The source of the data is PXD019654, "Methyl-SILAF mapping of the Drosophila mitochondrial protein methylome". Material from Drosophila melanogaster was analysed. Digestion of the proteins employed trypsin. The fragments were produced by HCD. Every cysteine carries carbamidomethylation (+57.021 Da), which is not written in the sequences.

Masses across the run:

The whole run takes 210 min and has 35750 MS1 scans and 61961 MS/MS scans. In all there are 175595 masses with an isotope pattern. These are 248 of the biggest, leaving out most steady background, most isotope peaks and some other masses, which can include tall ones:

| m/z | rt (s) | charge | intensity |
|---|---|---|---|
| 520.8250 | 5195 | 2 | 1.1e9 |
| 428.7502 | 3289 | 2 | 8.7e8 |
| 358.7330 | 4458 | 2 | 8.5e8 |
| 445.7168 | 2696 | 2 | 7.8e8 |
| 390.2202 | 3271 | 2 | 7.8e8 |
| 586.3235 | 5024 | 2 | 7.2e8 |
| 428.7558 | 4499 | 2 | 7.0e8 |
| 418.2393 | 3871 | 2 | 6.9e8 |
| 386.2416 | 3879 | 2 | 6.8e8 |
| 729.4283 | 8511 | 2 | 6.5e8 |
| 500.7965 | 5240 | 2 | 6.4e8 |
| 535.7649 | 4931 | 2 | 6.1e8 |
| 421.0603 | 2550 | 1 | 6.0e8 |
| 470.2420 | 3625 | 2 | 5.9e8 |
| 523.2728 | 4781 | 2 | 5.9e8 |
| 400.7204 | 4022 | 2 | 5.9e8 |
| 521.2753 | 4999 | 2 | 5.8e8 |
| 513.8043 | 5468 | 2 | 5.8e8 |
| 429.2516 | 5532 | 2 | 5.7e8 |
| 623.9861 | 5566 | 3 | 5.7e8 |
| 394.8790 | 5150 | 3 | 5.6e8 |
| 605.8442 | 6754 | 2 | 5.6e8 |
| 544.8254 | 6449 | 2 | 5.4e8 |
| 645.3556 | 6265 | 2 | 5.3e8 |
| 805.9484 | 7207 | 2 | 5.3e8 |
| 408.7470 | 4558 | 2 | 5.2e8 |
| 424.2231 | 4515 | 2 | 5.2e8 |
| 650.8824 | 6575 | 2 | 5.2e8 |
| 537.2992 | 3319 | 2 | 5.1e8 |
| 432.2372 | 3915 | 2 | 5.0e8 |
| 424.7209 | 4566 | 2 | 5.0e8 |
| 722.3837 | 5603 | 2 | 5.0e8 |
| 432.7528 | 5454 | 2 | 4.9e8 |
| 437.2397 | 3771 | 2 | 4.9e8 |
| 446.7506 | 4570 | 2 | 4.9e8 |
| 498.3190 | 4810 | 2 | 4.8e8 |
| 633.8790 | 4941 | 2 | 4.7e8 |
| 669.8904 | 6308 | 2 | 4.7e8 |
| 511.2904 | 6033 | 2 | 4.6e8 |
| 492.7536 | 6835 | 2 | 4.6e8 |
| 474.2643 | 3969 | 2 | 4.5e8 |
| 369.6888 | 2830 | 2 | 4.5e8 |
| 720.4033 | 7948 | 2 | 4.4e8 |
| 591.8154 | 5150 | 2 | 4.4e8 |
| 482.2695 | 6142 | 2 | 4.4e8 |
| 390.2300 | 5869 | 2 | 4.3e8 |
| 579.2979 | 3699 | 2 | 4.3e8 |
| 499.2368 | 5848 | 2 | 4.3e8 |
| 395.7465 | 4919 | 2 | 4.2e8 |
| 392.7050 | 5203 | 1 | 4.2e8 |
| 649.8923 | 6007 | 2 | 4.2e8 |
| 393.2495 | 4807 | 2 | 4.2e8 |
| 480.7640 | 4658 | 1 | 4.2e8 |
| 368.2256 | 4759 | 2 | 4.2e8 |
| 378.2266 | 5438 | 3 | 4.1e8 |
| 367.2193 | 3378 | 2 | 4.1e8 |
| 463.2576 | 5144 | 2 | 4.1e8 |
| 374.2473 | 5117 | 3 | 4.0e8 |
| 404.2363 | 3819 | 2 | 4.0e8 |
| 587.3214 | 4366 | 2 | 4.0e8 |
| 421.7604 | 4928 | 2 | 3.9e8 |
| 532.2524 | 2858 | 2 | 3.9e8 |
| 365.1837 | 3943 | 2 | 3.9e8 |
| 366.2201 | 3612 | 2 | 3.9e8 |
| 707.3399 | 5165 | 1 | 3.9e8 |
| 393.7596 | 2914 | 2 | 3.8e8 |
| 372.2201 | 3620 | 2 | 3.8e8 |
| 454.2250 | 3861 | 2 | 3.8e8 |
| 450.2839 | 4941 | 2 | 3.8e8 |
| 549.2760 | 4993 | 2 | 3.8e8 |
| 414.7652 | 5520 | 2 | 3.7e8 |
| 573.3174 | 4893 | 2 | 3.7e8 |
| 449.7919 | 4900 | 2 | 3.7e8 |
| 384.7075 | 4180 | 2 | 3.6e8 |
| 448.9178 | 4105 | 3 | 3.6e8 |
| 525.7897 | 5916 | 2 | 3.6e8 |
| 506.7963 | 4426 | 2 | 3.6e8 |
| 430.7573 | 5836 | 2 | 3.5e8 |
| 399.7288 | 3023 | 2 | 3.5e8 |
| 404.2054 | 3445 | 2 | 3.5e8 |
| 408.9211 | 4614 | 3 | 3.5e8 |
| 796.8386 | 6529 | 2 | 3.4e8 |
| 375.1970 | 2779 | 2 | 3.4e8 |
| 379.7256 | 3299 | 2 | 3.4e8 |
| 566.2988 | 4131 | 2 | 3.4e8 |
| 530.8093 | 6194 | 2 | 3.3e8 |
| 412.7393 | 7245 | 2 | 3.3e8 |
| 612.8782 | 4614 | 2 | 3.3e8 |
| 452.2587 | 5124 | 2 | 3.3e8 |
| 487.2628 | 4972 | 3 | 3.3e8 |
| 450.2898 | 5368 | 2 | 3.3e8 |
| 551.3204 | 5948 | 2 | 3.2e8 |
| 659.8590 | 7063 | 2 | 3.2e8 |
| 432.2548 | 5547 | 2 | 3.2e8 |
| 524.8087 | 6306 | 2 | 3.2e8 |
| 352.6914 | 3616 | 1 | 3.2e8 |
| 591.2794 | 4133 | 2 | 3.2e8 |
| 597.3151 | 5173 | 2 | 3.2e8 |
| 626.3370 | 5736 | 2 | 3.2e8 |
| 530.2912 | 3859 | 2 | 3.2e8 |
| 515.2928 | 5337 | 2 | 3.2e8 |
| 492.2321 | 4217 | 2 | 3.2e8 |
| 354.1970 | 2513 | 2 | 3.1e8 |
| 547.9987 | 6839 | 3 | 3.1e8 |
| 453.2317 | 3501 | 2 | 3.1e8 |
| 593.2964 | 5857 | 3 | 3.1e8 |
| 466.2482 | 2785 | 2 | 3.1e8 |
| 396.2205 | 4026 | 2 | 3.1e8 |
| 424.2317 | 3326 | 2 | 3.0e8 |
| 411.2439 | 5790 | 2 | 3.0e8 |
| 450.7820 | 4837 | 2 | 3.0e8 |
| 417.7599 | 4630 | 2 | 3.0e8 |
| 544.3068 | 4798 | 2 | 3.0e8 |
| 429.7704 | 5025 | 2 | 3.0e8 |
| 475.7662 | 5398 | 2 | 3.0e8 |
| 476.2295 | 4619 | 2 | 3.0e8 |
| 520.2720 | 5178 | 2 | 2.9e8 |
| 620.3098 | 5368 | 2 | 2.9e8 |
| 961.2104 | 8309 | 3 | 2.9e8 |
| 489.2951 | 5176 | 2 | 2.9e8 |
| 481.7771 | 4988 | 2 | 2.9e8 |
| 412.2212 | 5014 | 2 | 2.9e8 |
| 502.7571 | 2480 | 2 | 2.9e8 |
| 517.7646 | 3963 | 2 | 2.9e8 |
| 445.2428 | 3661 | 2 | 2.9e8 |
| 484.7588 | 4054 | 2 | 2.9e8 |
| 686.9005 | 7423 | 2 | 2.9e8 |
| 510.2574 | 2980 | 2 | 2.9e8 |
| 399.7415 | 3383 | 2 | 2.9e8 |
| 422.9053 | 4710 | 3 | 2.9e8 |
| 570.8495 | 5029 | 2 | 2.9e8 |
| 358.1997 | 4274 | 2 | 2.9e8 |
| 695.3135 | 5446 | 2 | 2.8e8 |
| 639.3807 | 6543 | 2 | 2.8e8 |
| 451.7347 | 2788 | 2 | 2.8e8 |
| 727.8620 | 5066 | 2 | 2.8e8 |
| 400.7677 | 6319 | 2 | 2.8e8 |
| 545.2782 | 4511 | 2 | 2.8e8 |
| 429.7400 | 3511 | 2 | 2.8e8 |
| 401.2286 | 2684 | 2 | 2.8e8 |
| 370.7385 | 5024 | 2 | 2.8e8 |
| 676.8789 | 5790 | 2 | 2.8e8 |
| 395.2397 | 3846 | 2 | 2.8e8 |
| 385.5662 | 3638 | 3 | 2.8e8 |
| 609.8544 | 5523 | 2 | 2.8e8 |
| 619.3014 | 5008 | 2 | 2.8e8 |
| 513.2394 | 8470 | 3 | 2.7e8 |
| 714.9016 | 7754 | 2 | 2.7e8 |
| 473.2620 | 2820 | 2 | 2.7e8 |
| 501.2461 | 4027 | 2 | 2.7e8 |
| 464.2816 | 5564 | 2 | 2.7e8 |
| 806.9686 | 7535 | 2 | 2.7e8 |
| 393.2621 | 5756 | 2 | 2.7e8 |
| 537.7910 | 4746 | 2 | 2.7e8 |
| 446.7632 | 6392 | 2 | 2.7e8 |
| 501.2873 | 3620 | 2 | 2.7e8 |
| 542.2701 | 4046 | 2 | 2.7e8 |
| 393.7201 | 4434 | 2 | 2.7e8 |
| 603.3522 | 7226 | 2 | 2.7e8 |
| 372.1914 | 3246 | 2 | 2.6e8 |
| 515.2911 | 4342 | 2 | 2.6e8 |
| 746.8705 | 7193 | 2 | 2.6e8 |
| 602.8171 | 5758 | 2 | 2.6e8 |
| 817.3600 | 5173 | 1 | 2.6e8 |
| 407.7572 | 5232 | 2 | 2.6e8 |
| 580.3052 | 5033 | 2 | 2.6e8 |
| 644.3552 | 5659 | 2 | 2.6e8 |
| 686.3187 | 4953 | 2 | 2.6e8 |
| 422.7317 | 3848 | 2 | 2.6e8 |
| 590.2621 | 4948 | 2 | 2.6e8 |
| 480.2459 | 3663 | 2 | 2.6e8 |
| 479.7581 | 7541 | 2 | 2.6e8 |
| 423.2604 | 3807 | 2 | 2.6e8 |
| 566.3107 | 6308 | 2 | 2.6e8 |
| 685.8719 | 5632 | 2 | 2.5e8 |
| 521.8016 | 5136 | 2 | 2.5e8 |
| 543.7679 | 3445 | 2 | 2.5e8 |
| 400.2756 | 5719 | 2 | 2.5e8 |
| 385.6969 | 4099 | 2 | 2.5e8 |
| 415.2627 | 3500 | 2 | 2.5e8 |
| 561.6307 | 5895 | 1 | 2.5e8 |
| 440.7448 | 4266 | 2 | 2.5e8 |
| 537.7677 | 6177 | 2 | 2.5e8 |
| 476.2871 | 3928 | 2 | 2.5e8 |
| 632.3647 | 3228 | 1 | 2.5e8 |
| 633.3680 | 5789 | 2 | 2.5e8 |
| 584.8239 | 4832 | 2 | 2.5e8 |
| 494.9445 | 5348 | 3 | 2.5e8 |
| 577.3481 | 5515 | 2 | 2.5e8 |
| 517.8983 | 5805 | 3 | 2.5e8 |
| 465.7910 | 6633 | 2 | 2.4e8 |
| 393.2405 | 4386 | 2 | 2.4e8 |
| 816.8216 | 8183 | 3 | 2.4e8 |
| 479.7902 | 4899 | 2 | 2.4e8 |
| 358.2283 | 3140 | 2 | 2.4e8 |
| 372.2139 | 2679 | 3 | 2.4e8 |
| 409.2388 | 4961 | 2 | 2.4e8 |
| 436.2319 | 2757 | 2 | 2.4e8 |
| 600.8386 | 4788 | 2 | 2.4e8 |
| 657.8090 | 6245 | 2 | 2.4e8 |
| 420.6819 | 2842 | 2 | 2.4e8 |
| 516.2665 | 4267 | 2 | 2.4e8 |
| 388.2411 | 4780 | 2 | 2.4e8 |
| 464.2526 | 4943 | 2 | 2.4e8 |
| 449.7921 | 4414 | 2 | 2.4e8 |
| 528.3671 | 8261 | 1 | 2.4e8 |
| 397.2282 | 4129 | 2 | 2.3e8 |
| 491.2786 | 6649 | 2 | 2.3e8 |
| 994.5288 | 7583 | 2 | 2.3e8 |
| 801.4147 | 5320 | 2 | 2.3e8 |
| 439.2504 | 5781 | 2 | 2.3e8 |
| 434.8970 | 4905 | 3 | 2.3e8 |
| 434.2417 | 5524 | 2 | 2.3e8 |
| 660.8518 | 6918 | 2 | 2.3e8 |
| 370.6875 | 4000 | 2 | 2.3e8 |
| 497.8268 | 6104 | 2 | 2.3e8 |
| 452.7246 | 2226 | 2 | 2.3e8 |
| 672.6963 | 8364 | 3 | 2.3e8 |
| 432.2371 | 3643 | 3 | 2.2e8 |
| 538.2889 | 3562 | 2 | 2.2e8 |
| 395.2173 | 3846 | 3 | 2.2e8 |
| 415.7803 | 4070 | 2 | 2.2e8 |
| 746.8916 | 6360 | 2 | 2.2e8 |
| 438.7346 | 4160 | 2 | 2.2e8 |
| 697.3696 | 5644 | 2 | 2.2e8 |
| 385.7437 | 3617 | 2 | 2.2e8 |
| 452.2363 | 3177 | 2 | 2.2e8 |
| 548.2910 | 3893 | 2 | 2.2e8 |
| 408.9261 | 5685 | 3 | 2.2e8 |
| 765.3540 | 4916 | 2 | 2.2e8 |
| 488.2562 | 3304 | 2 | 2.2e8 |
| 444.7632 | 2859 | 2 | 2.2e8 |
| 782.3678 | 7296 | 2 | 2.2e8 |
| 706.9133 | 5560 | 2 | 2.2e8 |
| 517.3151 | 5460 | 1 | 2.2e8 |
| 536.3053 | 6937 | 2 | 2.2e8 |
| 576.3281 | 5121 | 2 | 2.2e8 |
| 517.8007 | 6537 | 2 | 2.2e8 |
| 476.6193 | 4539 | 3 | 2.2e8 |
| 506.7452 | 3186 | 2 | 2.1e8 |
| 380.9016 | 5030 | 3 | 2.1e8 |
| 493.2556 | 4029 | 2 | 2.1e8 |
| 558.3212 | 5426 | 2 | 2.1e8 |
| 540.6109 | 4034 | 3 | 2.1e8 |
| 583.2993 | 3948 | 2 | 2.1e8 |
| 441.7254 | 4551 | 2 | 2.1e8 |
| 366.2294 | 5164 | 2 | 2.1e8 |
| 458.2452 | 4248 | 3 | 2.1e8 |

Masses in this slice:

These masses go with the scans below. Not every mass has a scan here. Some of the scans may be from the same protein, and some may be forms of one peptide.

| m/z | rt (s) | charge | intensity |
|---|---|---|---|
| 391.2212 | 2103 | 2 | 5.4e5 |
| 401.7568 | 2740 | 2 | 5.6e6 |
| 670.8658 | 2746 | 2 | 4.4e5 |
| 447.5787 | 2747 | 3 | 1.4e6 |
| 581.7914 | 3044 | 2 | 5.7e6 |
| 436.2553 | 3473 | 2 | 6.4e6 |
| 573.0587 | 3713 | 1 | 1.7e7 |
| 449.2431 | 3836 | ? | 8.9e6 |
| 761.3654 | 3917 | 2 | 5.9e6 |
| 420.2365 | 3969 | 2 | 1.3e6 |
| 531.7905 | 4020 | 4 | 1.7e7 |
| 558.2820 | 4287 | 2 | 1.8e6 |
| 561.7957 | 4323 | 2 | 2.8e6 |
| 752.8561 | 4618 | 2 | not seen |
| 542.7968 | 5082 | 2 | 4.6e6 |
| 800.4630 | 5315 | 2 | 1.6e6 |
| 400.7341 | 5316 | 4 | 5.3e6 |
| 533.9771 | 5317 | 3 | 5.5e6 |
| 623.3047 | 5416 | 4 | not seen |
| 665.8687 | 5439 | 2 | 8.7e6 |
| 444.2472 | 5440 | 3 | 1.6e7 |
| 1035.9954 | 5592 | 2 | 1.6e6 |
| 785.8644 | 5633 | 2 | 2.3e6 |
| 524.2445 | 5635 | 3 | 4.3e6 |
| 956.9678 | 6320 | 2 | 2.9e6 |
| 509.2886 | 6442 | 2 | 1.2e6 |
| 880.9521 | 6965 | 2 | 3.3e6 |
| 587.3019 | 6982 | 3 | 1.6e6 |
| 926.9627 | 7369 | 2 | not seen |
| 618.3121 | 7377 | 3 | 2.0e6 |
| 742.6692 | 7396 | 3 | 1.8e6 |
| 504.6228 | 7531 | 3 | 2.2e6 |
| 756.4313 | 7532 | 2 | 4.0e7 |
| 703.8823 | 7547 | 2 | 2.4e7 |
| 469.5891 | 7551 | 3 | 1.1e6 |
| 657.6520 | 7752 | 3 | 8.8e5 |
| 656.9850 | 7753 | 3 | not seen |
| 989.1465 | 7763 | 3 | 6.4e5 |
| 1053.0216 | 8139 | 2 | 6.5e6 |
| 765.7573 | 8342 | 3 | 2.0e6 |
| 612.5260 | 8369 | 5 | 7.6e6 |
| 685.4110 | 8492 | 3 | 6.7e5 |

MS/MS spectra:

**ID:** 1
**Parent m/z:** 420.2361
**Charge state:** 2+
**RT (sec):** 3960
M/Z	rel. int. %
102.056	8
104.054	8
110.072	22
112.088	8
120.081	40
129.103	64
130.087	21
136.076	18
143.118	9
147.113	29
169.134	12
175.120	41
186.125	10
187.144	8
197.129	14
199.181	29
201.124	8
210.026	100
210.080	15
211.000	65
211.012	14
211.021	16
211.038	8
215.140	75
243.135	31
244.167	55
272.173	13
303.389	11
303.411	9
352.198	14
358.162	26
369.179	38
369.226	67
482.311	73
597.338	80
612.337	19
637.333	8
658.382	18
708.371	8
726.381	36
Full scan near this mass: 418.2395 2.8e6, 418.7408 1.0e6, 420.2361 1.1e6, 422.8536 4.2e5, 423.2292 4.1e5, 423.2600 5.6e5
Identified fragments:
597.338 → y5
215.140 → a2
482.311 → y4
369.226 → y3
175.120 → y1
726.381 → y6
243.135 → b2
358.162 → b3
352.198 → y3-NH3
272.173 → y2
708.371 → y6-H2O
102.056 → Imm-E
112.088 → Imm-R-NH3
Rank 1: LEDLPPR (prob. 0.99)
From: LD44914p (Dmel\CG1635, Q95TK5)

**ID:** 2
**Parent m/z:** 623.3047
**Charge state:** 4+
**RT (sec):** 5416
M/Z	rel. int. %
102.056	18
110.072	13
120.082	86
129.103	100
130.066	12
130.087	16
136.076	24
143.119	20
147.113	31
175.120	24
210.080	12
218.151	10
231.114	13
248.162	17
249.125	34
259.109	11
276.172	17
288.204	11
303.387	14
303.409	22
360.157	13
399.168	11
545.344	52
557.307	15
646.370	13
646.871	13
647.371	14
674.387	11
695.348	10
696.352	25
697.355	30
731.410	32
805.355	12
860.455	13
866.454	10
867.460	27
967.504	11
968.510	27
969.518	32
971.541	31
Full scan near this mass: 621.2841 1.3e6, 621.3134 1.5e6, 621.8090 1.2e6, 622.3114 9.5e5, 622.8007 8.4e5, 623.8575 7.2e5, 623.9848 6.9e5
Identified fragments:
120.082 → Imm-F
545.344 → y5
731.410 → y7
175.120 → y1
102.056 → a1
805.355 → b14^2
288.204 → y2
674.387 → y6
Rank 1: EMREESKETTATTDFGEGSLLR picked at isotope +3 (prob. 0.90)
From: Heat shock protein 75 kDa, mitochondrial (Trap1, A1Z6L9)

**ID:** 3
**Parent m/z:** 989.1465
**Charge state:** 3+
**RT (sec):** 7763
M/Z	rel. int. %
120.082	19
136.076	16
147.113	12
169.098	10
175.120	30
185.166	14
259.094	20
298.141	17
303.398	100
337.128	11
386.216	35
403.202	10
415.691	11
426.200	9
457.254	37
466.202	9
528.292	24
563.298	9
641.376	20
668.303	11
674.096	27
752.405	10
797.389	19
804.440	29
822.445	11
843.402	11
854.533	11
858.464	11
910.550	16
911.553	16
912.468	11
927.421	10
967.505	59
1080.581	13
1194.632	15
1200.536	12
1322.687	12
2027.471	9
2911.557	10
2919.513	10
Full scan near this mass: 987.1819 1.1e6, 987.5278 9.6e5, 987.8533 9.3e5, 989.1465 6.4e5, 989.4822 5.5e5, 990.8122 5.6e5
Identified fragments:
967.505 → y8
457.254 → y4
386.216 → y3
175.120 → y1
804.440 → y7
528.292 → y5
641.376 → y6
298.141 → PAE internal
136.076 → Imm-Y
1194.632 → y10
1080.581 → y9
1322.687 → y11
668.303 → PAEQQN internal
426.200 → PAEQ internal
Rank 1: M[+15.9949]SLEEYYNAVPAEQQNIYYLAAPNR picked at isotope +2 (prob. 0.70); or MSLEEYYNAVP[+15.9949]AEQQNIYYLAAPNR picked at isotope +2 (prob. 0.15)
Same sequence; the site is what is uncertain.
From: Heat shock protein 75 kDa, mitochondrial (Trap1, A1Z6L9)

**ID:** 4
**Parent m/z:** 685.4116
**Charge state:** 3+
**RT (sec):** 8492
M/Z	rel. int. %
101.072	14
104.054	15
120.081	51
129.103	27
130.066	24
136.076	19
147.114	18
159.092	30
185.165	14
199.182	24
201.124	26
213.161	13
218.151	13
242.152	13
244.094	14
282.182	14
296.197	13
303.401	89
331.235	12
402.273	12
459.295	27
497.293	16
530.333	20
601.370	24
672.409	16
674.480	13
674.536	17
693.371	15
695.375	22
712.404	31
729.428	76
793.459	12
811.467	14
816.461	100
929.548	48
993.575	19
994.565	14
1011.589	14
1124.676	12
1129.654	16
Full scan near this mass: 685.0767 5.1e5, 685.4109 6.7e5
Identified fragments:
816.461 → y10
729.428 → y9
120.081 → b2-H2O^2
929.548 → y11
712.404 → b6
129.103 → y1-H2O
459.295 → y5
201.124 → y2-NH3
601.370 → y7
695.375 → b6-NH3
530.333 → y6
993.575 → b9-H2O
147.114 → y1
672.409 → y8
1129.654 → y13
497.293 → b9-H2O^2
185.165 → VI-CO internal
1011.589 → b9
244.094 → DQ internal
101.072 → a1
811.467 → b7
994.565 → b9-NH3
213.161 → VI internal
218.151 → y2
242.152 → GAL internal
331.235 → y3
793.459 → b7-H2O
1124.676 → b10
402.273 → y4
Rank 1: QKIDQVVISLISGAAAGALAK picked at isotope +1 (prob. 0.99)
From: Mitochondrial coenzyme A transporter SLC25A42 (DPCoAC, Q9VDL7)

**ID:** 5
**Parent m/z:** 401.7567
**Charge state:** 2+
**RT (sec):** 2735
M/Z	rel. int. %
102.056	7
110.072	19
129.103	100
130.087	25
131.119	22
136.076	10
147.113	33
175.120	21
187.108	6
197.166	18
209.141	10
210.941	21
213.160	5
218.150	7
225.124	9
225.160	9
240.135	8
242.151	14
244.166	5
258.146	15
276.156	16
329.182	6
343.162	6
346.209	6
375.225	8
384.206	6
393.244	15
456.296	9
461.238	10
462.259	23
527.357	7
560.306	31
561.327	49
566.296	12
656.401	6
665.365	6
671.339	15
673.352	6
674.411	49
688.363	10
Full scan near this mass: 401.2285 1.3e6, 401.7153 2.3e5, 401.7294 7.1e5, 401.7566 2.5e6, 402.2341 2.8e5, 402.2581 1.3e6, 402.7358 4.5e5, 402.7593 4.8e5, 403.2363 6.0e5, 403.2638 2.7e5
Identified fragments:
129.103 → y1-H2O
674.411 → y6
561.327 → y5
147.113 → y1
130.087 → y1-NH3
462.259 → y4
276.156 → y2
393.244 → p-NH3^2
258.146 → y2-H2O
225.160 → b2-NH3
375.225 → y3
102.056 → Imm-E
527.357 → b5
656.401 → b6
Rank 1: KLVSVEK (prob. 0.99)
From: Heat shock protein 75 kDa, mitochondrial (Trap1, A1Z6L9)

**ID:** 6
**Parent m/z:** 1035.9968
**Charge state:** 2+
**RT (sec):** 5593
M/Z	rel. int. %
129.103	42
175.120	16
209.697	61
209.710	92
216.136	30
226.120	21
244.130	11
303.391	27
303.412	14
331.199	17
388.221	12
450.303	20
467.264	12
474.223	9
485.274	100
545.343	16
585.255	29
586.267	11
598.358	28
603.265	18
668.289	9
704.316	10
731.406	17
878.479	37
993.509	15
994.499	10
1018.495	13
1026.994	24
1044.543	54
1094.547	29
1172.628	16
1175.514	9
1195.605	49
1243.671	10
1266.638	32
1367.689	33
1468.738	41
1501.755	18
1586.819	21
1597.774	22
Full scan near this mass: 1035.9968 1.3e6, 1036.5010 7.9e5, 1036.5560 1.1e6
Identified fragments:
1195.605 → y11
1468.738 → y14
878.479 → y8
1367.689 → y13
1266.638 → y12
585.255 → b5-H2O
1094.547 → y10
1026.994 → p-H2O^2
1597.774 → y15
603.265 → b5
731.406 → y7
545.343 → y5
175.120 → y1
993.509 → y9
704.316 → b6
1175.514 → b11-H2O
474.223 → b4
Rank 1: EESKETTATTDFGEGSLLR (prob. 0.99)
From: Heat shock protein 75 kDa, mitochondrial (Trap1, A1Z6L9)

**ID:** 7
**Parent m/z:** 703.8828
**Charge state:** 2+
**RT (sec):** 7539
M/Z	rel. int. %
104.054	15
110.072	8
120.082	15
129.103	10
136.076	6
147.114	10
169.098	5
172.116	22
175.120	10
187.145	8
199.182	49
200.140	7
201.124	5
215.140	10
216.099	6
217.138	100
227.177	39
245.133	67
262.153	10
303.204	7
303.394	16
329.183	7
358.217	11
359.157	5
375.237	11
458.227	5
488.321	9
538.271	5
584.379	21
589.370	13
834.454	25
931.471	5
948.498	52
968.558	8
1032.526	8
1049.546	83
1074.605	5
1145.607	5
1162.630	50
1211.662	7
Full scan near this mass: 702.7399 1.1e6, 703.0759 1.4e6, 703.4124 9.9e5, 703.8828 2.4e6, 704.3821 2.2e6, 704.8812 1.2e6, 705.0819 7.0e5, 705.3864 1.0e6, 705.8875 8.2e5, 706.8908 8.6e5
Identified fragments:
217.138 → a2
1049.546 → y9
245.133 → b2
948.498 → y8
1162.630 → y10
199.182 → LL-CO internal
227.177 → LL internal
834.454 → y7
104.054 → Imm-M
589.370 → y5
358.217 → b3
375.237 → y3
175.120 → y1
262.153 → y2
215.140 → LT internal
488.321 → y4
187.145 → LT-CO internal
1032.526 → b9
329.183 → LTN internal
216.099 → TN internal
931.471 → y8-NH3
201.124 → LS internal
1145.607 → b10
Rank 1: MLLTNMNTLLSR (prob. 0.99)
From: Heat shock protein 75 kDa, mitochondrial (Trap1, A1Z6L9)

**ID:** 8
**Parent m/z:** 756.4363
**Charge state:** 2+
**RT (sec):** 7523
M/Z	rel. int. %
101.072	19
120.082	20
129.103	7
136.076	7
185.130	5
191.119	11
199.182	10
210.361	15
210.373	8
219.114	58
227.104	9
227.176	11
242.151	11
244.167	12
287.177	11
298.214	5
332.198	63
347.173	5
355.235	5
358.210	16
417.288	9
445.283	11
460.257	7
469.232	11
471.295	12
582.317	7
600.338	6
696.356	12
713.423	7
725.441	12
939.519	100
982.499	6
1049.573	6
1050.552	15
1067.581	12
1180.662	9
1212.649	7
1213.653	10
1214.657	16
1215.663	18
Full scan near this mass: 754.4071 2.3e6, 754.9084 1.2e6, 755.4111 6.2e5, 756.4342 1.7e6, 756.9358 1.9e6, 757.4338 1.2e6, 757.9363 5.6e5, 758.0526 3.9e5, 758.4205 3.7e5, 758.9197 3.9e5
Identified fragments:
939.519 → y8
332.198 → b3
219.114 → b2
120.082 → Imm-F
101.072 → Imm-Q
358.210 → y3
1050.552 → y9-NH3
471.295 → y4
1067.581 → y9
244.167 → y2
696.356 → PELEIN internal
191.119 → a2
242.151 → LQ internal
445.283 → b4
469.232 → PELE internal
227.176 → LL internal
199.182 → LL-CO internal
1180.662 → y10
227.104 → PE internal
417.288 → a4
582.317 → PELEI internal
129.103 → y1-H2O
713.423 → y6
1049.573 → y9-H2O
600.338 → y5
185.130 → AL internal
355.235 → LLQ internal
298.214 → ALL internal
Rank 1: FALLQPELEINPK (prob. 0.90)
From: Heat shock protein 75 kDa, mitochondrial (Trap1, A1Z6L9)

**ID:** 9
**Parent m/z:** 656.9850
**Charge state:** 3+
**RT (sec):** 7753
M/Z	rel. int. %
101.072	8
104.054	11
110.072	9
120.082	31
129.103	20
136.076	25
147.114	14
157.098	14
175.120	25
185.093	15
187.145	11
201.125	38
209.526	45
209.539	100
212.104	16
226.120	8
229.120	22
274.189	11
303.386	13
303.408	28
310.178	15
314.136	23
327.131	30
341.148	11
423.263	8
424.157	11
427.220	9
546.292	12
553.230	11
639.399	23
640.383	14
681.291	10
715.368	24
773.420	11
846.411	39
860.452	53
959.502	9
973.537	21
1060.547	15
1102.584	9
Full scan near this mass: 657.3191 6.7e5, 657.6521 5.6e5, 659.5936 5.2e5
Identified fragments:
846.411 → y6
201.125 → a2
327.131 → PND internal
136.076 → Imm-Y
715.368 → y5
229.120 → b2
129.103 → y1-H2O
1060.547 → y8
310.178 → y2
147.114 → y1
104.054 → Imm-M
424.157 → MYE internal
341.148 → EPN internal
553.230 → PNDPE internal
681.291 → PNDPEQ internal
959.502 → y7
423.263 → y3
101.072 → Imm-Q
Rank 1: VEPNDPEQTIMYELYK (prob. 0.99)
From: LD44914p (Dmel\CG1635, Q95TK5)

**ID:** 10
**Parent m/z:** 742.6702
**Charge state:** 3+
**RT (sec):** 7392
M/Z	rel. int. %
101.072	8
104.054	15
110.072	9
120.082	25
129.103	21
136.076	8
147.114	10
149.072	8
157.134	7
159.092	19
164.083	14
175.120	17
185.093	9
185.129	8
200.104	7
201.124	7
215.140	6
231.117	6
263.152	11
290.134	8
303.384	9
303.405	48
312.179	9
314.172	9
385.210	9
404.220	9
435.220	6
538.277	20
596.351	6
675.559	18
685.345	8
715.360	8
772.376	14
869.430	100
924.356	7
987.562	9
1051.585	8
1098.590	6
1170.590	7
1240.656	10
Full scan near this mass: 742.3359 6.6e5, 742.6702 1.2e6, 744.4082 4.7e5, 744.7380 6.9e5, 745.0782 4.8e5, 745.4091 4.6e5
Identified fragments:
869.430 → y7
120.082 → Imm-F
538.277 → y4
159.092 → Imm-W
175.120 → y1
104.054 → Imm-M
772.376 → y6
110.072 → Imm-H
185.093 → PS internal
312.179 → y2
685.345 → y5
715.360 → y12^2
101.072 → Imm-Q
290.134 → a2
924.356 → b7
1170.590 → y10
435.220 → y7^2
215.140 → TI internal
Rank 1: WMEDSFQMSTIPSFPEHR picked at isotope +1 (prob. 0.99)
From: LD44914p (Dmel\CG1635, Q95TK5)

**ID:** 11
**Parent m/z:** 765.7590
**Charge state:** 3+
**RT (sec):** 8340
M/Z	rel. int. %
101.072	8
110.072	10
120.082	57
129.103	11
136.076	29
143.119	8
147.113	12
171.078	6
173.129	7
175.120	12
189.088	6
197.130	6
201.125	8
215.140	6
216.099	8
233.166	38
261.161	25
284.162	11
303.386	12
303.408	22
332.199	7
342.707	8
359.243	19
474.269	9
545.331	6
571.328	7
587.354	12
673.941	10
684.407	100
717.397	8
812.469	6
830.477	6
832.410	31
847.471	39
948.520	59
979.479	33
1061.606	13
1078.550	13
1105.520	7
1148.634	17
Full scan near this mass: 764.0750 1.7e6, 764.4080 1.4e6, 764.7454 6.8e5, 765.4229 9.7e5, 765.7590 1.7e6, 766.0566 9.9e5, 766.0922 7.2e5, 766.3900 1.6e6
Identified fragments:
684.407 → y6
948.520 → y8
120.082 → Imm-F
847.471 → y7
233.166 → a2
136.076 → Imm-Y
261.161 → b2
359.243 → y3
1148.634 → y10
1061.606 → y9
587.354 → y5
175.120 → y1
474.269 → y4
342.707 → y6^2
101.072 → Imm-Q
717.397 → b8
201.125 → SL internal
216.099 → SQ internal
571.328 → b6-H2O
173.129 → SL-CO internal
332.199 → b3
830.477 → b9
197.130 → IT-H2O internal
812.469 → b9-H2O
171.078 → TS-H2O internal
215.140 → IT internal
189.088 → TS internal
Rank 1: FLAGSLAGITSQSLTYPLDLAR picked at isotope +1 (prob. 0.99)
From: Mitochondrial coenzyme A transporter SLC25A42 (DPCoAC, Q9VDL7)

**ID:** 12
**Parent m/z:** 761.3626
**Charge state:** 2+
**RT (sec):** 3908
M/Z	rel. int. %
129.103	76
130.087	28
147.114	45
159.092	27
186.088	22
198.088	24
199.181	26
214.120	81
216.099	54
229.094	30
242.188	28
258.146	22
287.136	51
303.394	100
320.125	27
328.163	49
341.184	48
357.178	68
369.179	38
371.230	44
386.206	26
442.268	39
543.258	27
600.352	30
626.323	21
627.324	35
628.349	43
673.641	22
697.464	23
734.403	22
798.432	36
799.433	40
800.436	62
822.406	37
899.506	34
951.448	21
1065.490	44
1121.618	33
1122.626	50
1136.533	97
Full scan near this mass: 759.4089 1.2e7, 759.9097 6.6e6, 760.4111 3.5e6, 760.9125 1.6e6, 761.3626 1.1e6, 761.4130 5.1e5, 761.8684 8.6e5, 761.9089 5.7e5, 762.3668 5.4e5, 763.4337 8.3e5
Identified fragments:
1136.533 → y11
129.103 → y1-H2O
216.099 → b2
287.136 → b3
147.114 → y1
1065.490 → y10
369.179 → b4-NH3
822.406 → y8
130.087 → y1-NH3
386.206 → b4
198.088 → b2-H2O
258.146 → SAV internal
951.448 → y9
Rank 1: QSAVANESGTMAEVK (prob. 0.90)
From: LD44914p (Dmel\CG1635, Q95TK5)

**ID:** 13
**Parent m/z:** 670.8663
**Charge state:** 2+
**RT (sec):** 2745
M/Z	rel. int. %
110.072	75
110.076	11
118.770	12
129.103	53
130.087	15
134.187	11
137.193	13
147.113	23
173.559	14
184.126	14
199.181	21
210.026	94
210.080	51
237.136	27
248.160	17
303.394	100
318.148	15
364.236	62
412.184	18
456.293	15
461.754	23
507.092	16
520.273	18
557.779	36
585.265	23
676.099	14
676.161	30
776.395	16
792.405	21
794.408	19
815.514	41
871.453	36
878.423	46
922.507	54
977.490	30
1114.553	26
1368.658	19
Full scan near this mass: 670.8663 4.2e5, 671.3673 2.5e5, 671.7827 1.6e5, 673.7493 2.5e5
Identified fragments:
110.072 → Imm-H
364.236 → b3
129.103 → y1-H2O
878.423 → y8
557.779 → y10^2
977.490 → y9
1114.553 → y10
147.113 → y1
199.181 → a2
520.273 → y5
248.160 → y2
130.087 → y1-NH3
Rank 1: ILHVDKDGTNTK (prob. 0.99)
From: Mitochondrial coenzyme A transporter SLC25A42 (DPCoAC, Q9VDL7)

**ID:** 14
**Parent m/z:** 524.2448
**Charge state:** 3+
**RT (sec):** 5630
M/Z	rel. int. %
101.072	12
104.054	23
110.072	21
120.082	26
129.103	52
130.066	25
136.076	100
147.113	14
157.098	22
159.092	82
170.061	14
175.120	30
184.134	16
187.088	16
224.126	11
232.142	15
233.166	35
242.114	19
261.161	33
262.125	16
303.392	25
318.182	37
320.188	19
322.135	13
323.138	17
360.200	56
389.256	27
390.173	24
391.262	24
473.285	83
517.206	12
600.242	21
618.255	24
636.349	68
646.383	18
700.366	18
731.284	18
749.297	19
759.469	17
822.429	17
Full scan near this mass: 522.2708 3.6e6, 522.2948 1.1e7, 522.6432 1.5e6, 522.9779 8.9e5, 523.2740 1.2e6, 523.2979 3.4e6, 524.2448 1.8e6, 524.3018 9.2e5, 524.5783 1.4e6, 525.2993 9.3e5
Identified fragments:
136.076 → Imm-Y
473.285 → y4
159.092 → Imm-W
636.349 → y5
360.200 → y3
175.120 → y1
618.255 → b5
104.054 → Imm-M
600.242 → b5-H2O
110.072 → Imm-H
749.297 → b6
731.284 → b6-H2O
822.429 → y6
232.142 → y2
101.072 → Imm-Q
517.206 → b4
Rank 1: SYHETMWYIQGR (prob. 0.99)
From: LD44914p (Dmel\CG1635, Q95TK5)

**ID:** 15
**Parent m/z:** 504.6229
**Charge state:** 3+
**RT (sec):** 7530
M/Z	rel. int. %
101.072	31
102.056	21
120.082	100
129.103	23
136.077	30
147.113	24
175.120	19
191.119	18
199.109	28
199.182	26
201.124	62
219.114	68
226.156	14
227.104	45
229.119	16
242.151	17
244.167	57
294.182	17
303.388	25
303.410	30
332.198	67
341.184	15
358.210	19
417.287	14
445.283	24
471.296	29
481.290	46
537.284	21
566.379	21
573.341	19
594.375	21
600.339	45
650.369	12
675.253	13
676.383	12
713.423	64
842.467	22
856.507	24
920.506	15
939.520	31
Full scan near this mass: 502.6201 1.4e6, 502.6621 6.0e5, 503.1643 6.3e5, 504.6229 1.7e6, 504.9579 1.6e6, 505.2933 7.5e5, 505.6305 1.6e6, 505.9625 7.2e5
The same neutral mass as scan 8, at another charge and at about the same time. Shared peaks include that scan's b3, b4, y2, y3, y4, y5, y6 and y8.
Identified fragments:
120.082 → Imm-F
219.114 → b2
332.198 → b3
713.423 → y6
244.167 → y2
227.104 → PE internal
600.339 → y5
939.520 → y8
101.072 → Imm-Q
471.296 → y4
199.109 → PE-CO internal
147.113 → y1
445.283 → b4
129.103 → y1-H2O
842.467 → y7
102.056 → Imm-E
358.210 → y3
573.341 → b5
191.119 → a2
242.151 → LQ internal
341.184 → y3-NH3
417.287 → a4
226.156 → y2-H2O
Rank 1: FALLQPELEINPK (prob. 0.99)
From: Heat shock protein 75 kDa, mitochondrial (Trap1, A1Z6L9)

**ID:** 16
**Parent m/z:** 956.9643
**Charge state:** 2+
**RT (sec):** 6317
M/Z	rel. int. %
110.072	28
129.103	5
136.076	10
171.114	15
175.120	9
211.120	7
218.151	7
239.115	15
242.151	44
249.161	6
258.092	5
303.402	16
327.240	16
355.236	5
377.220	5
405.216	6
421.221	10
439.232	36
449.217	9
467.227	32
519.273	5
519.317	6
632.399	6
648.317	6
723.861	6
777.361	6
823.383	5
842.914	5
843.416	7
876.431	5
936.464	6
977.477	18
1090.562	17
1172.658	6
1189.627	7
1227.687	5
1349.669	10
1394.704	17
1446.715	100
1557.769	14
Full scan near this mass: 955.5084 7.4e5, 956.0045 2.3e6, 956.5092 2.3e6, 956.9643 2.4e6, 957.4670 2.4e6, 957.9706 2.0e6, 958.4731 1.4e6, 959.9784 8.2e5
Identified fragments:
1446.715 → y13
439.232 → a4
467.227 → b4
110.072 → Imm-H
977.477 → y9
1090.562 → y10
239.115 → TH internal
1349.669 → y12
175.120 → y1
449.217 → b4-H2O
843.416 → y15^2 iso1
1189.627 → y11
211.120 → TH-CO internal
777.361 → y7
936.464 → b8
648.317 → y6
723.861 → y13^2
258.092 → PC internal
842.914 → y15^2
519.273 → y5
823.383 → b7
876.431 → y8
Rank 1: LDTHPCVITVEEMAAAR (prob. 0.90)
From: Heat shock protein 75 kDa, mitochondrial (Trap1, A1Z6L9)
Looks chimeric with: IGAIYEGTTNMQLSTIAK/2 at m/z 956.00, with b2 171.114, y2 218.151, b3 242.151, b4 355.236, y5 519.317, y6 632.399

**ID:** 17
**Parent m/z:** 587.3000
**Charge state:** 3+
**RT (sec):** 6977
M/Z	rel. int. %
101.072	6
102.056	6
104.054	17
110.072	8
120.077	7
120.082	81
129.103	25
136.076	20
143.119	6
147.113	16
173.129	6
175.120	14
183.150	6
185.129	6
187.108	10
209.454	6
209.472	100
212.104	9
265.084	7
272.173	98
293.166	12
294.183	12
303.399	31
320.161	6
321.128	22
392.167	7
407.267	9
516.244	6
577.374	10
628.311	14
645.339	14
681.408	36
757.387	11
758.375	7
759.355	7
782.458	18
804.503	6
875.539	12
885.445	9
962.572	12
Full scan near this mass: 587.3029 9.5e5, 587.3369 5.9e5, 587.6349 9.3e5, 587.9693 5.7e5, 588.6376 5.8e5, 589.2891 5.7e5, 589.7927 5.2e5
Identified fragments:
272.173 → y2
120.082 → Imm-F
104.054 → Imm-M
175.120 → y1
645.339 → b6
628.311 → b6-NH3
757.387 → y7
885.445 → y9
758.375 → b7-H2O
759.355 → b7-NH3
101.072 → a1
516.244 → y4
102.056 → Imm-E
Rank 1: QLFANAMVGAGLAEDPR (prob. 0.90)
From: Heat shock protein 75 kDa, mitochondrial (Trap1, A1Z6L9)

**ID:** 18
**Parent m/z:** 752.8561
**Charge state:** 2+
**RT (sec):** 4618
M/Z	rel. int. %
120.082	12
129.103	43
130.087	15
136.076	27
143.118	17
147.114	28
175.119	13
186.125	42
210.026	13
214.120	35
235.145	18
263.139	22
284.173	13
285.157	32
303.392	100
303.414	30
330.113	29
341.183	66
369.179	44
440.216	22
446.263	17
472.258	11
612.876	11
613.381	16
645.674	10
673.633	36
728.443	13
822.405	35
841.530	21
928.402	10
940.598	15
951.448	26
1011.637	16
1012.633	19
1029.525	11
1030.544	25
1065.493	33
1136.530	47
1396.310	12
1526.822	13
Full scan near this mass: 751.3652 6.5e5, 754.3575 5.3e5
Compared with scan 12, the neutral mass is about 17.01 Da lighter. Recurring here: that scan's y1, y8, y9, y10 and y11.
Identified fragments:
341.183 → a4
1136.530 → y11
369.179 → b4
129.103 → y1-H2O
822.405 → y8
1065.493 → y10
285.157 → VAN internal
147.114 → y1
951.448 → y9
440.216 → b5
446.263 → y4
130.087 → y1-NH3
928.402 → b10
Rank 1: [-17.0265]-QSAVANESGTMAEVK (prob. 0.99)
From: LD44914p (Dmel\CG1635, Q95TK5)

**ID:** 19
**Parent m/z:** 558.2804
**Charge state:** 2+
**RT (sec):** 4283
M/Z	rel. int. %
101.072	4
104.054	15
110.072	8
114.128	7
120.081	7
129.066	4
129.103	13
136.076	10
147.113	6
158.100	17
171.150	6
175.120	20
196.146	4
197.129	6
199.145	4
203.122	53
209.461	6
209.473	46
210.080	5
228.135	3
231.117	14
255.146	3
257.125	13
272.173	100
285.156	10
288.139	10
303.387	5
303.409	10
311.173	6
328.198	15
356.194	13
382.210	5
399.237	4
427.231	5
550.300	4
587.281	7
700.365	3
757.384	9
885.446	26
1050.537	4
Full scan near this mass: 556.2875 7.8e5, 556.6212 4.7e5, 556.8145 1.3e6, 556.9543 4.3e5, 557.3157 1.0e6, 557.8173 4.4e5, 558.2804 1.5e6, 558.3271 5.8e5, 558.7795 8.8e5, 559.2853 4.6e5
Compared with scan 17, this peptide measures about 644.33 Da lighter. The peaks in common include scan 17's y1, y2, y7 and y9.
Identified fragments:
272.173 → y2
203.122 → a2
885.446 → y9
175.120 → y1
104.054 → Imm-M
231.117 → b2
285.156 → VGAG internal
288.139 → b3
757.384 → y7
587.281 → y5
129.066 → GA internal
101.072 → GA-CO internal
228.135 → VGA internal
255.146 → y2-NH3
700.365 → y6
Rank 1: MVGAGLAEDPR (prob. 0.99)
From: Heat shock protein 75 kDa, mitochondrial (Trap1, A1Z6L9)

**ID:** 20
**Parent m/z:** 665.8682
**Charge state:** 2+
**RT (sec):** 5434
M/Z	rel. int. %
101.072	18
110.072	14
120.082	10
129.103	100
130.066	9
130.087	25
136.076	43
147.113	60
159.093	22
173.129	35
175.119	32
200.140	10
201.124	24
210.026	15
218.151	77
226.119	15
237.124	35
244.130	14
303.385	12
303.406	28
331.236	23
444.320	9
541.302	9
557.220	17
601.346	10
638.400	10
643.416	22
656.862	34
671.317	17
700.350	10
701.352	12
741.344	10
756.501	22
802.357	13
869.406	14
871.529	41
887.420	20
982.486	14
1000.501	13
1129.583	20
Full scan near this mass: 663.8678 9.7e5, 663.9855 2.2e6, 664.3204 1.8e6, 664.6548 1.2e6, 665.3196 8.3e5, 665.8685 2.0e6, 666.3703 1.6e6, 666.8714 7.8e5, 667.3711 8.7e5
Identified fragments:
129.103 → y1-H2O
218.151 → y2
147.113 → y1
871.529 → y8
656.862 → p-H2O^2
130.087 → y1-NH3
201.124 → y2-NH3
331.236 → y3
643.416 → y6
756.501 → y7
887.420 → b8
101.072 → Imm-Q
557.220 → b5-H2O
244.130 → DK internal
982.486 → b9-H2O
869.406 → b8-H2O
1000.501 → b9
741.344 → b7-H2O
200.140 → y2-H2O
601.346 → y11^2
444.320 → y4
Rank 1: ESDKDLAQLIAK (prob. 0.99)
From: Heat shock protein 75 kDa, mitochondrial (Trap1, A1Z6L9)

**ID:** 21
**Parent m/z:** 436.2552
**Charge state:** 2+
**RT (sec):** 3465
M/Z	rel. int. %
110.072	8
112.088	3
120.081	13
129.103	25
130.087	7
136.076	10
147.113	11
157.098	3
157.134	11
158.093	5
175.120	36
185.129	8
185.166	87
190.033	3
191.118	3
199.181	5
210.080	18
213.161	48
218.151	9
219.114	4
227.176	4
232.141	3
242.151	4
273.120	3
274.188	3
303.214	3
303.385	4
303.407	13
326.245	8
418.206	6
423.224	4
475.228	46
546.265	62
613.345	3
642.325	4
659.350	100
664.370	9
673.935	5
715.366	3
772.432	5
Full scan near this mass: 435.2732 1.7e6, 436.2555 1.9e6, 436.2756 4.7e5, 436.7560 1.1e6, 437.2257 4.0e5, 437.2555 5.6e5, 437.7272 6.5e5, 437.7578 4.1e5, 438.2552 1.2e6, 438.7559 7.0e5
Identified fragments:
659.350 → y7
185.166 → a2
546.265 → y6
213.161 → b2
475.228 → y5
175.120 → y1
157.134 → LA-CO internal
185.129 → LA internal
326.245 → b3
418.206 → y4
199.181 → IL-CO internal
772.432 → y8
158.093 → y1-NH3
242.151 → LAG internal
642.325 → y7-NH3
227.176 → IL internal
273.120 → y2-NH3
112.088 → Imm-R-NH3
Rank 1: VILAGGADR (prob. 0.99)
From: LD44914p (Dmel\CG1635, Q95TK5)

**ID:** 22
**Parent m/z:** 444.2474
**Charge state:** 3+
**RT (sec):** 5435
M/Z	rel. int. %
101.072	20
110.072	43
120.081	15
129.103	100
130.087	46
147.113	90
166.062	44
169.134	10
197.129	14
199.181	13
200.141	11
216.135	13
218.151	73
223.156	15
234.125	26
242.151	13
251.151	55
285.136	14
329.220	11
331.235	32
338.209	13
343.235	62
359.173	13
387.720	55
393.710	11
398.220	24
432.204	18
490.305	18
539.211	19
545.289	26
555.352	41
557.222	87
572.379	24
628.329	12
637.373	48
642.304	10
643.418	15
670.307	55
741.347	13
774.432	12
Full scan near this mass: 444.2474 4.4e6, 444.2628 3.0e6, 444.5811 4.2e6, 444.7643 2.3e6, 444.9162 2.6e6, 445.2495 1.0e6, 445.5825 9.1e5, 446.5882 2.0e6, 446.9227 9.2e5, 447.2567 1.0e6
Same neutral mass as scan 20, in a different charge state and at about the same time. Shared peaks include that scan's y1, y2, y3 and y6.
Identified fragments:
129.103 → y1-H2O
147.113 → y1
557.222 → b5-H2O
218.151 → y2
670.307 → b6-H2O
130.087 → y1-NH3
555.352 → y5-NH3
331.235 → y3
572.379 → y5
101.072 → Imm-Q
643.418 → y6
741.347 → b7-H2O
200.141 → y2-H2O
Rank 1: ESDKDLAQLIAK (prob. 0.90)
From: Heat shock protein 75 kDa, mitochondrial (Trap1, A1Z6L9)
Looks chimeric with: IHFFPVK/2 at m/z 444.26, with b2 251.151, y3 343.235, b3 398.220, y4 490.305, b4 545.289, y5 637.373, y6 774.432

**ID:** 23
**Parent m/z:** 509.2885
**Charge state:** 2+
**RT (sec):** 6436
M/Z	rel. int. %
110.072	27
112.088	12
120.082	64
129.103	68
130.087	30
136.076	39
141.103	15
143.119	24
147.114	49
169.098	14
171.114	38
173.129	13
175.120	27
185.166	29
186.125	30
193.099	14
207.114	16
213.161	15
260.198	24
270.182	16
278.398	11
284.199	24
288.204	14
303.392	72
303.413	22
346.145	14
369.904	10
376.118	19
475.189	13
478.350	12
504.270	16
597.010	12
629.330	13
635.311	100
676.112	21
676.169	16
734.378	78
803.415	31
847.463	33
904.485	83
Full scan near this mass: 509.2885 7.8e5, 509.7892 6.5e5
Identified fragments:
635.311 → y5
904.485 → y8
734.378 → y6
129.103 → y1-H2O
147.114 → y1
171.114 → b2
847.463 → y7
130.087 → y1-NH3
185.166 → LV-CO internal
260.198 → y2
284.199 → b3
143.119 → a2
376.118 → MDE internal
504.270 → y4
270.182 → GLV internal
213.161 → LV internal
346.145 → VMD internal
629.330 → b6
475.189 → VMDE internal
Rank 1: LGLVMDELK (prob. 0.99)
From: GM13341p (Dmel\CG2100, Q9VNH2)

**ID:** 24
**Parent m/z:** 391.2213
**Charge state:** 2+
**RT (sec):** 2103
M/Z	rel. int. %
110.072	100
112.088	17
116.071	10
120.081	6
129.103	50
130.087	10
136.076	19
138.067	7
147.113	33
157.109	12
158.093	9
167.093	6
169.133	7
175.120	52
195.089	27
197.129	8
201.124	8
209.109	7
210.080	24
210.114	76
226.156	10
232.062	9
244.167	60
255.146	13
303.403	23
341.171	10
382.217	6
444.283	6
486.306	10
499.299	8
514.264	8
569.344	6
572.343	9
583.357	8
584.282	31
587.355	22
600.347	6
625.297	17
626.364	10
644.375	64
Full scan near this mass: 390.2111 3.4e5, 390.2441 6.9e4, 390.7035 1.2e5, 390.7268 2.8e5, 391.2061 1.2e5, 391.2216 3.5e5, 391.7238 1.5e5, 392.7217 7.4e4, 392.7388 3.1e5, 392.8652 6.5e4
Identified fragments:
110.072 → Imm-H
644.375 → y6
175.120 → y1
195.089 → b2
587.355 → y5
112.088 → Imm-R-NH3
255.146 → y2-NH3
157.109 → y1-H2O
486.306 → y4
626.364 → y6-H2O
158.093 → y1-NH3
569.344 → y5-H2O
382.217 → p-H2O^2
167.093 → a2
Rank 1: HGTITPR (prob. 0.98)
From: GM13341p (Dmel\CG2100, Q9VNH2)

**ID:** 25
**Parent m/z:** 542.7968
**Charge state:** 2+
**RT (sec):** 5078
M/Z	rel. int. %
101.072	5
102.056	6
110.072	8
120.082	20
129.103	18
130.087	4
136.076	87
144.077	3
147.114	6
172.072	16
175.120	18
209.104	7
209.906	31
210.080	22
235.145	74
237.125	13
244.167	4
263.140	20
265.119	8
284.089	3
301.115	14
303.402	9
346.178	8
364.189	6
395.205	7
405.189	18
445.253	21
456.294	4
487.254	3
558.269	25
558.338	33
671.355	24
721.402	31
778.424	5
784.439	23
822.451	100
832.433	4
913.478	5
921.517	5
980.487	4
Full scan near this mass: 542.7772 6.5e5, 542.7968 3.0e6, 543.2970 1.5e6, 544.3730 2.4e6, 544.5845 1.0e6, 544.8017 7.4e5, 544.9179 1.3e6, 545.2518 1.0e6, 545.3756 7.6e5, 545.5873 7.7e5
Identified fragments:
822.451 → y7
136.076 → Imm-Y
235.145 → a2
558.338 → y5
721.402 → y6
445.253 → y4
263.140 → b2
175.120 → y1
237.125 → TY-CO internal
346.178 → b3-H2O
265.119 → TY internal
364.189 → b3
921.517 → y8
Rank 1: YVTYLGNVR (prob. 0.99)
From: LD44914p (Dmel\CG1635, Q95TK5)
Looks chimeric with: NGELLYYGR/2 at m/z 542.78, with b2 172.072, b3 301.115, y3 395.205, y4 558.269, y5 671.355, y6 784.439, y7 913.478

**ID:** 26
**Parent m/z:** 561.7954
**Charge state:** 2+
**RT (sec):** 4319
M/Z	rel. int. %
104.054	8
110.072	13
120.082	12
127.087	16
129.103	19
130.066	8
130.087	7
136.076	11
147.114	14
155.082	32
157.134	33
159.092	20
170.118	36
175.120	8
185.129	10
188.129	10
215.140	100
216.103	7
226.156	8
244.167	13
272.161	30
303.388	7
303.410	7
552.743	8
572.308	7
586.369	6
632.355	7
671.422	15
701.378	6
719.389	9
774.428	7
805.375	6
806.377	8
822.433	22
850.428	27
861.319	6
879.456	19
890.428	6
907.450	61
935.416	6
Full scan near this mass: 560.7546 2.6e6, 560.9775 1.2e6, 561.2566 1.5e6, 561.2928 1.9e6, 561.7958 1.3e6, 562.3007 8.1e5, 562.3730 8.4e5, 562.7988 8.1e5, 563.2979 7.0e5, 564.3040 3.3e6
Identified fragments:
215.140 → y2
907.450 → b8
155.082 → GP internal
272.161 → y3
850.428 → b7
822.433 → a7
879.456 → a8
127.087 → GP-CO internal
120.082 → Imm-F
719.389 → b6
104.054 → Imm-M
632.355 → b5
890.428 → b8-NH3
701.378 → b6-H2O
Rank 1: RKFEASMGPV picked at isotope +1 (prob. 0.75)
From: LD44914p (Dmel\CG1635, Q95TK5), if the peptide is right

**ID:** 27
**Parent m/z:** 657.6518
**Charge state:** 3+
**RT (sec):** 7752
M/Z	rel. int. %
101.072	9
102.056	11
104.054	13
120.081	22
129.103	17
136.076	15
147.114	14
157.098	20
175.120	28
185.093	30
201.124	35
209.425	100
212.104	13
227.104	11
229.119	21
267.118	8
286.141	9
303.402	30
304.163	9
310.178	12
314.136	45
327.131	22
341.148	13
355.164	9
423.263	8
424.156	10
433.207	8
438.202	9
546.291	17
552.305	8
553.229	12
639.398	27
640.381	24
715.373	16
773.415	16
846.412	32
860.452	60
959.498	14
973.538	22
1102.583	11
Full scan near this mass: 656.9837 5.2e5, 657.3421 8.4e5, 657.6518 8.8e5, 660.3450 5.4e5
Identified fragments:
201.124 → a2
846.412 → y6
327.131 → PND internal
229.119 → b2
129.103 → y1-H2O
715.373 → y5
136.076 → Imm-Y
959.498 → y7
147.114 → y1
341.148 → EPN internal
104.054 → Imm-M
553.229 → PNDPE internal
310.178 → y2
102.056 → Imm-E
424.156 → MYE internal
355.164 → PEQ internal
101.072 → Imm-Q
552.305 → y4
423.263 → y3
Rank 1: VEPNDPEQTIMYELYK picked at isotope +2 (prob. 0.98)
From: LD44914p (Dmel\CG1635, Q95TK5)

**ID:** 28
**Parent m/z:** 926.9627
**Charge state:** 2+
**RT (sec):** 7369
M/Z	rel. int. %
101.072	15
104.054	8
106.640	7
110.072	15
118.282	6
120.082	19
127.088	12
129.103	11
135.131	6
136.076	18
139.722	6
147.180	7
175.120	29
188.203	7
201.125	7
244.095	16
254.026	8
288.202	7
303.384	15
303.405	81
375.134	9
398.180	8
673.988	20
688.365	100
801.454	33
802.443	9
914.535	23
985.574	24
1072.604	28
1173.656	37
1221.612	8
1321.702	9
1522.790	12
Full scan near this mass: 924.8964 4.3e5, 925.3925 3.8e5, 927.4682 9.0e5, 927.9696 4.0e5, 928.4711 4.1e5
Identified fragments:
688.365 → y6
1173.656 → y11
801.454 → y7
175.120 → y1
1072.604 → y10
985.574 → y9
914.535 → y8
120.082 → Imm-F
244.095 → QD internal
101.072 → Imm-Q
1522.790 → y14
375.134 → MQD internal
104.054 → Imm-M
201.125 → LS internal
Rank 1: AMQDSFTSAIIPLSTDR (prob. 0.99)
From: LD44914p (Dmel\CG1635, Q95TK5)

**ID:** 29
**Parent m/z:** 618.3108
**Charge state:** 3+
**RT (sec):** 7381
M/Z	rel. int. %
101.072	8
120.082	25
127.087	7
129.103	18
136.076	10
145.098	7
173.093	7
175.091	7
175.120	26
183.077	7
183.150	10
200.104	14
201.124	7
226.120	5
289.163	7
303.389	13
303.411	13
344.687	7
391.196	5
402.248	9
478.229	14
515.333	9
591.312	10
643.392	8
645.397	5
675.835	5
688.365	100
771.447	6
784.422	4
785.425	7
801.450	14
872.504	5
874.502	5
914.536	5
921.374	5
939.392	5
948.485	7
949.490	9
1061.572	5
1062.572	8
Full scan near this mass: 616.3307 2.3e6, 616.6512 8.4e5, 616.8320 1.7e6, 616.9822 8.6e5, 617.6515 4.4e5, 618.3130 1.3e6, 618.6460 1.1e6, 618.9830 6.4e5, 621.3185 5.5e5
Same neutral mass as scan 28, in a different charge state and at about the same time. Recurring here: that scan's y1, y6, y7 and y8.
Identified fragments:
688.365 → y6
175.120 → y1
120.082 → Imm-F
801.450 → y7
478.229 → y4
591.312 → y5
101.072 → Imm-Q
344.687 → y6^2
201.124 → LS internal
175.091 → a2
939.392 → b9
921.374 → b9-H2O
914.536 → y8
391.196 → y3
784.422 → y7-NH3
Rank 1: AMQDSFTSAIIPLSTDR (prob. 0.85)
From: LD44914p (Dmel\CG1635, Q95TK5)

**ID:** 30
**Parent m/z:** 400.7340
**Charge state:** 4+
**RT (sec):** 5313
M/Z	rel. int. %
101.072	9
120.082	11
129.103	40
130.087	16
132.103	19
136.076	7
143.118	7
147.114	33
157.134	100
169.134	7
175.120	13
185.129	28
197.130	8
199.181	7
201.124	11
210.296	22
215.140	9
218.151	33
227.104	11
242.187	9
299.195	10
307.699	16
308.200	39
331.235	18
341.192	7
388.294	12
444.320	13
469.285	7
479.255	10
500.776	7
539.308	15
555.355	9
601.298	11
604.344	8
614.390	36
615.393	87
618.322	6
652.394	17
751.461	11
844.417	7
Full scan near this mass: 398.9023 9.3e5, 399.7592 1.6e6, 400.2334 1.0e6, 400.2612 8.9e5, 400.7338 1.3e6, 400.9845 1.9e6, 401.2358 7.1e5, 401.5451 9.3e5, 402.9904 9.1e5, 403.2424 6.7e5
Against scan 20, the neutral mass is about 269.19 Da heavier. Recurring here: that scan's y1, y2, y3 and y4.
Identified fragments:
129.103 → y1-H2O
218.151 → y2
147.114 → y1
331.235 → y3
130.087 → y1-NH3
444.320 → y4
201.124 → y2-NH3
601.298 → b5
479.255 → b8^2
555.355 → y5-NH3
101.072 → Imm-Q
844.417 → b7
Rank 1: LRESDKDLAQLIAK (prob. 0.99)
From: Heat shock protein 75 kDa, mitochondrial (Trap1, A1Z6L9)

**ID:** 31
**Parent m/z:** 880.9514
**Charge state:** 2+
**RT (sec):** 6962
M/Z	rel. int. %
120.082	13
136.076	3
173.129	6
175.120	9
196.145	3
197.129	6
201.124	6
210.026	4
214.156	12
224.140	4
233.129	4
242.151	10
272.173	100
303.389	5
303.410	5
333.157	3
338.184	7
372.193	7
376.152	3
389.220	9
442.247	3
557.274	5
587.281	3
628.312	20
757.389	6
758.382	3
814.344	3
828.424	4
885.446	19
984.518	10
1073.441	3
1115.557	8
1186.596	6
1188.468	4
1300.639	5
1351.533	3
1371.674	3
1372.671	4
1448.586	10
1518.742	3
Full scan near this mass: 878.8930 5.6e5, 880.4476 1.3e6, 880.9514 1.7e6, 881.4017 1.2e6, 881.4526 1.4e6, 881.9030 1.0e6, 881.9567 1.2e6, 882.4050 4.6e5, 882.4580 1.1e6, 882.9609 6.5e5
Identified fragments:
272.173 → y2
628.312 → b6-NH3
885.446 → y9
120.082 → Imm-F
214.156 → a2
984.518 → y10
242.151 → b2
389.220 → b3
175.120 → y1
1115.557 → y11
372.193 → b3-NH3
1186.596 → y12
757.389 → y7
557.274 → b5-NH3
1300.639 → y13
1372.671 → y14 iso1
828.424 → y8
224.140 → b2-H2O
333.157 → FAN internal
587.281 → y5
1371.674 → y14
1518.742 → y15
442.247 → b4-H2O
Rank 1: QLFANAMVGAGLAEDPR picked at isotope +1 (prob. 0.99)
From: Heat shock protein 75 kDa, mitochondrial (Trap1, A1Z6L9)

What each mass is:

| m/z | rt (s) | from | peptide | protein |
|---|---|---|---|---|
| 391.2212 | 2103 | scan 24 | HGTITPR | GM13341p (Q9VNH2) |
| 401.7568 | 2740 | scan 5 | KLVSVEK | Trap1 |
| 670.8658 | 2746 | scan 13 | ILHVDKDGTNTK | DPCoAC |
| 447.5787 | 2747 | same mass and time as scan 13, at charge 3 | ILHVDKDGTNTK | DPCoAC |
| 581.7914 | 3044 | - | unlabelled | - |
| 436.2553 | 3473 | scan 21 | VILAGGADR | LD44914p (Q95TK5) |
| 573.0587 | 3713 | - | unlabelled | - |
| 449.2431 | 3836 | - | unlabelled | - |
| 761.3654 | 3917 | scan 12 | QSAVANESGTMAEVK | LD44914p (Q95TK5) |
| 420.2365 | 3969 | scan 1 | LEDLPPR | LD44914p (Q95TK5) |
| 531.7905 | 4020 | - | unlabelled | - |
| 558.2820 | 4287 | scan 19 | MVGAGLAEDPR | Trap1 |
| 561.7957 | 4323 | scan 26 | RKFEASMGPV picked at isotope +1 (uncertain) | LD44914p (Q95TK5), if the peptide is right |
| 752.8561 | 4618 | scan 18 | [-17.0265]-QSAVANESGTMAEVK | LD44914p (Q95TK5) |
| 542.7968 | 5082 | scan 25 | YVTYLGNVR | LD44914p (Q95TK5) |
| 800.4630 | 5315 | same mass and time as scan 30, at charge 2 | LRESDKDLAQLIAK | Trap1 |
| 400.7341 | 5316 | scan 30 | LRESDKDLAQLIAK | Trap1 |
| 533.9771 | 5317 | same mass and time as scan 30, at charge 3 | LRESDKDLAQLIAK | Trap1 |
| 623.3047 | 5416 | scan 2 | EMREESKETTATTDFGEGSLLR picked at isotope +3 | Trap1 |
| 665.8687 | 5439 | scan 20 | ESDKDLAQLIAK | Trap1 |
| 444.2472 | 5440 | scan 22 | ESDKDLAQLIAK | Trap1 |
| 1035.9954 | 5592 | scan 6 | EESKETTATTDFGEGSLLR | Trap1 |
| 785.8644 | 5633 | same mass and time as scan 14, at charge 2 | SYHETMWYIQGR | LD44914p (Q95TK5) |
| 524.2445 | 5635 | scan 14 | SYHETMWYIQGR | LD44914p (Q95TK5) |
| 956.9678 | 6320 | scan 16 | LDTHPCVITVEEMAAAR | Trap1 |
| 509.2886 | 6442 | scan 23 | LGLVMDELK | GM13341p (Q9VNH2) |
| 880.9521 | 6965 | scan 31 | QLFANAMVGAGLAEDPR picked at isotope +1 | Trap1 |
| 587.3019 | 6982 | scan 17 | QLFANAMVGAGLAEDPR | Trap1 |
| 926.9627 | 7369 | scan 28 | AMQDSFTSAIIPLSTDR | LD44914p (Q95TK5) |
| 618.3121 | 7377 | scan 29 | AMQDSFTSAIIPLSTDR | LD44914p (Q95TK5) |
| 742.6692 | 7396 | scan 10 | WMEDSFQMSTIPSFPEHR picked at isotope +1 | LD44914p (Q95TK5) |
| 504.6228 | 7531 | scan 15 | FALLQPELEINPK | Trap1 |
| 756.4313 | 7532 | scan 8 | FALLQPELEINPK | Trap1 |
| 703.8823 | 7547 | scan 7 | MLLTNMNTLLSR | Trap1 |
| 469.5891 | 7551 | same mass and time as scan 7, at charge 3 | MLLTNMNTLLSR | Trap1 |
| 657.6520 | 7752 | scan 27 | VEPNDPEQTIMYELYK picked at isotope +2 | LD44914p (Q95TK5) |
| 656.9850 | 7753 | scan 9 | VEPNDPEQTIMYELYK | LD44914p (Q95TK5) |
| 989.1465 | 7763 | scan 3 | M[+15.9949]SLEEYYNAVPAEQQNIYYLAAPNR picked at isotope +2 (site uncertain) | Trap1 |
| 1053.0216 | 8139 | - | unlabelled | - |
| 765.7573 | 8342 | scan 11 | FLAGSLAGITSQSLTYPLDLAR picked at isotope +1 | DPCoAC |
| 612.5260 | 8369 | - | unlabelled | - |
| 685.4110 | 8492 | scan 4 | QKIDQVVISLISGAAAGALAK picked at isotope +1 | DPCoAC |

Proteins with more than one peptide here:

- Scans 1, 9, 10, 12, 14, 18, 21, 25, 27, 28 and 29: 8 peptides of LD44914p (Dmel\CG1635, Q95TK5). These scans cover residues 47-61, 91-114, 120-128, 247-255, 270-285, 306-323 and 427-438 of its 448 residues. Scan 26 may belong here too.
- Scans 2, 3, 5, 6, 7, 8, 15, 16, 17, 19, 20, 22, 30 and 31: 11 peptides of Heat shock protein 75 kDa, mitochondrial (Trap1, A1Z6L9). These scans cover residues 470-494, 535-563, 590-606, 622-634 and 644-686 of its 691 residues.
- Scans 4, 11 and 13: 3 peptides of Mitochondrial coenzyme A transporter SLC25A42 (DPCoAC, Q9VDL7). These scans cover residues 67-87, 157-168 and 172-193 of its 365 residues.
- Scans 23 and 24: 2 peptides of GM13341p (Dmel\CG2100, Q9VNH2). These scans cover residues 139-145 and 432-440 of its 477 residues.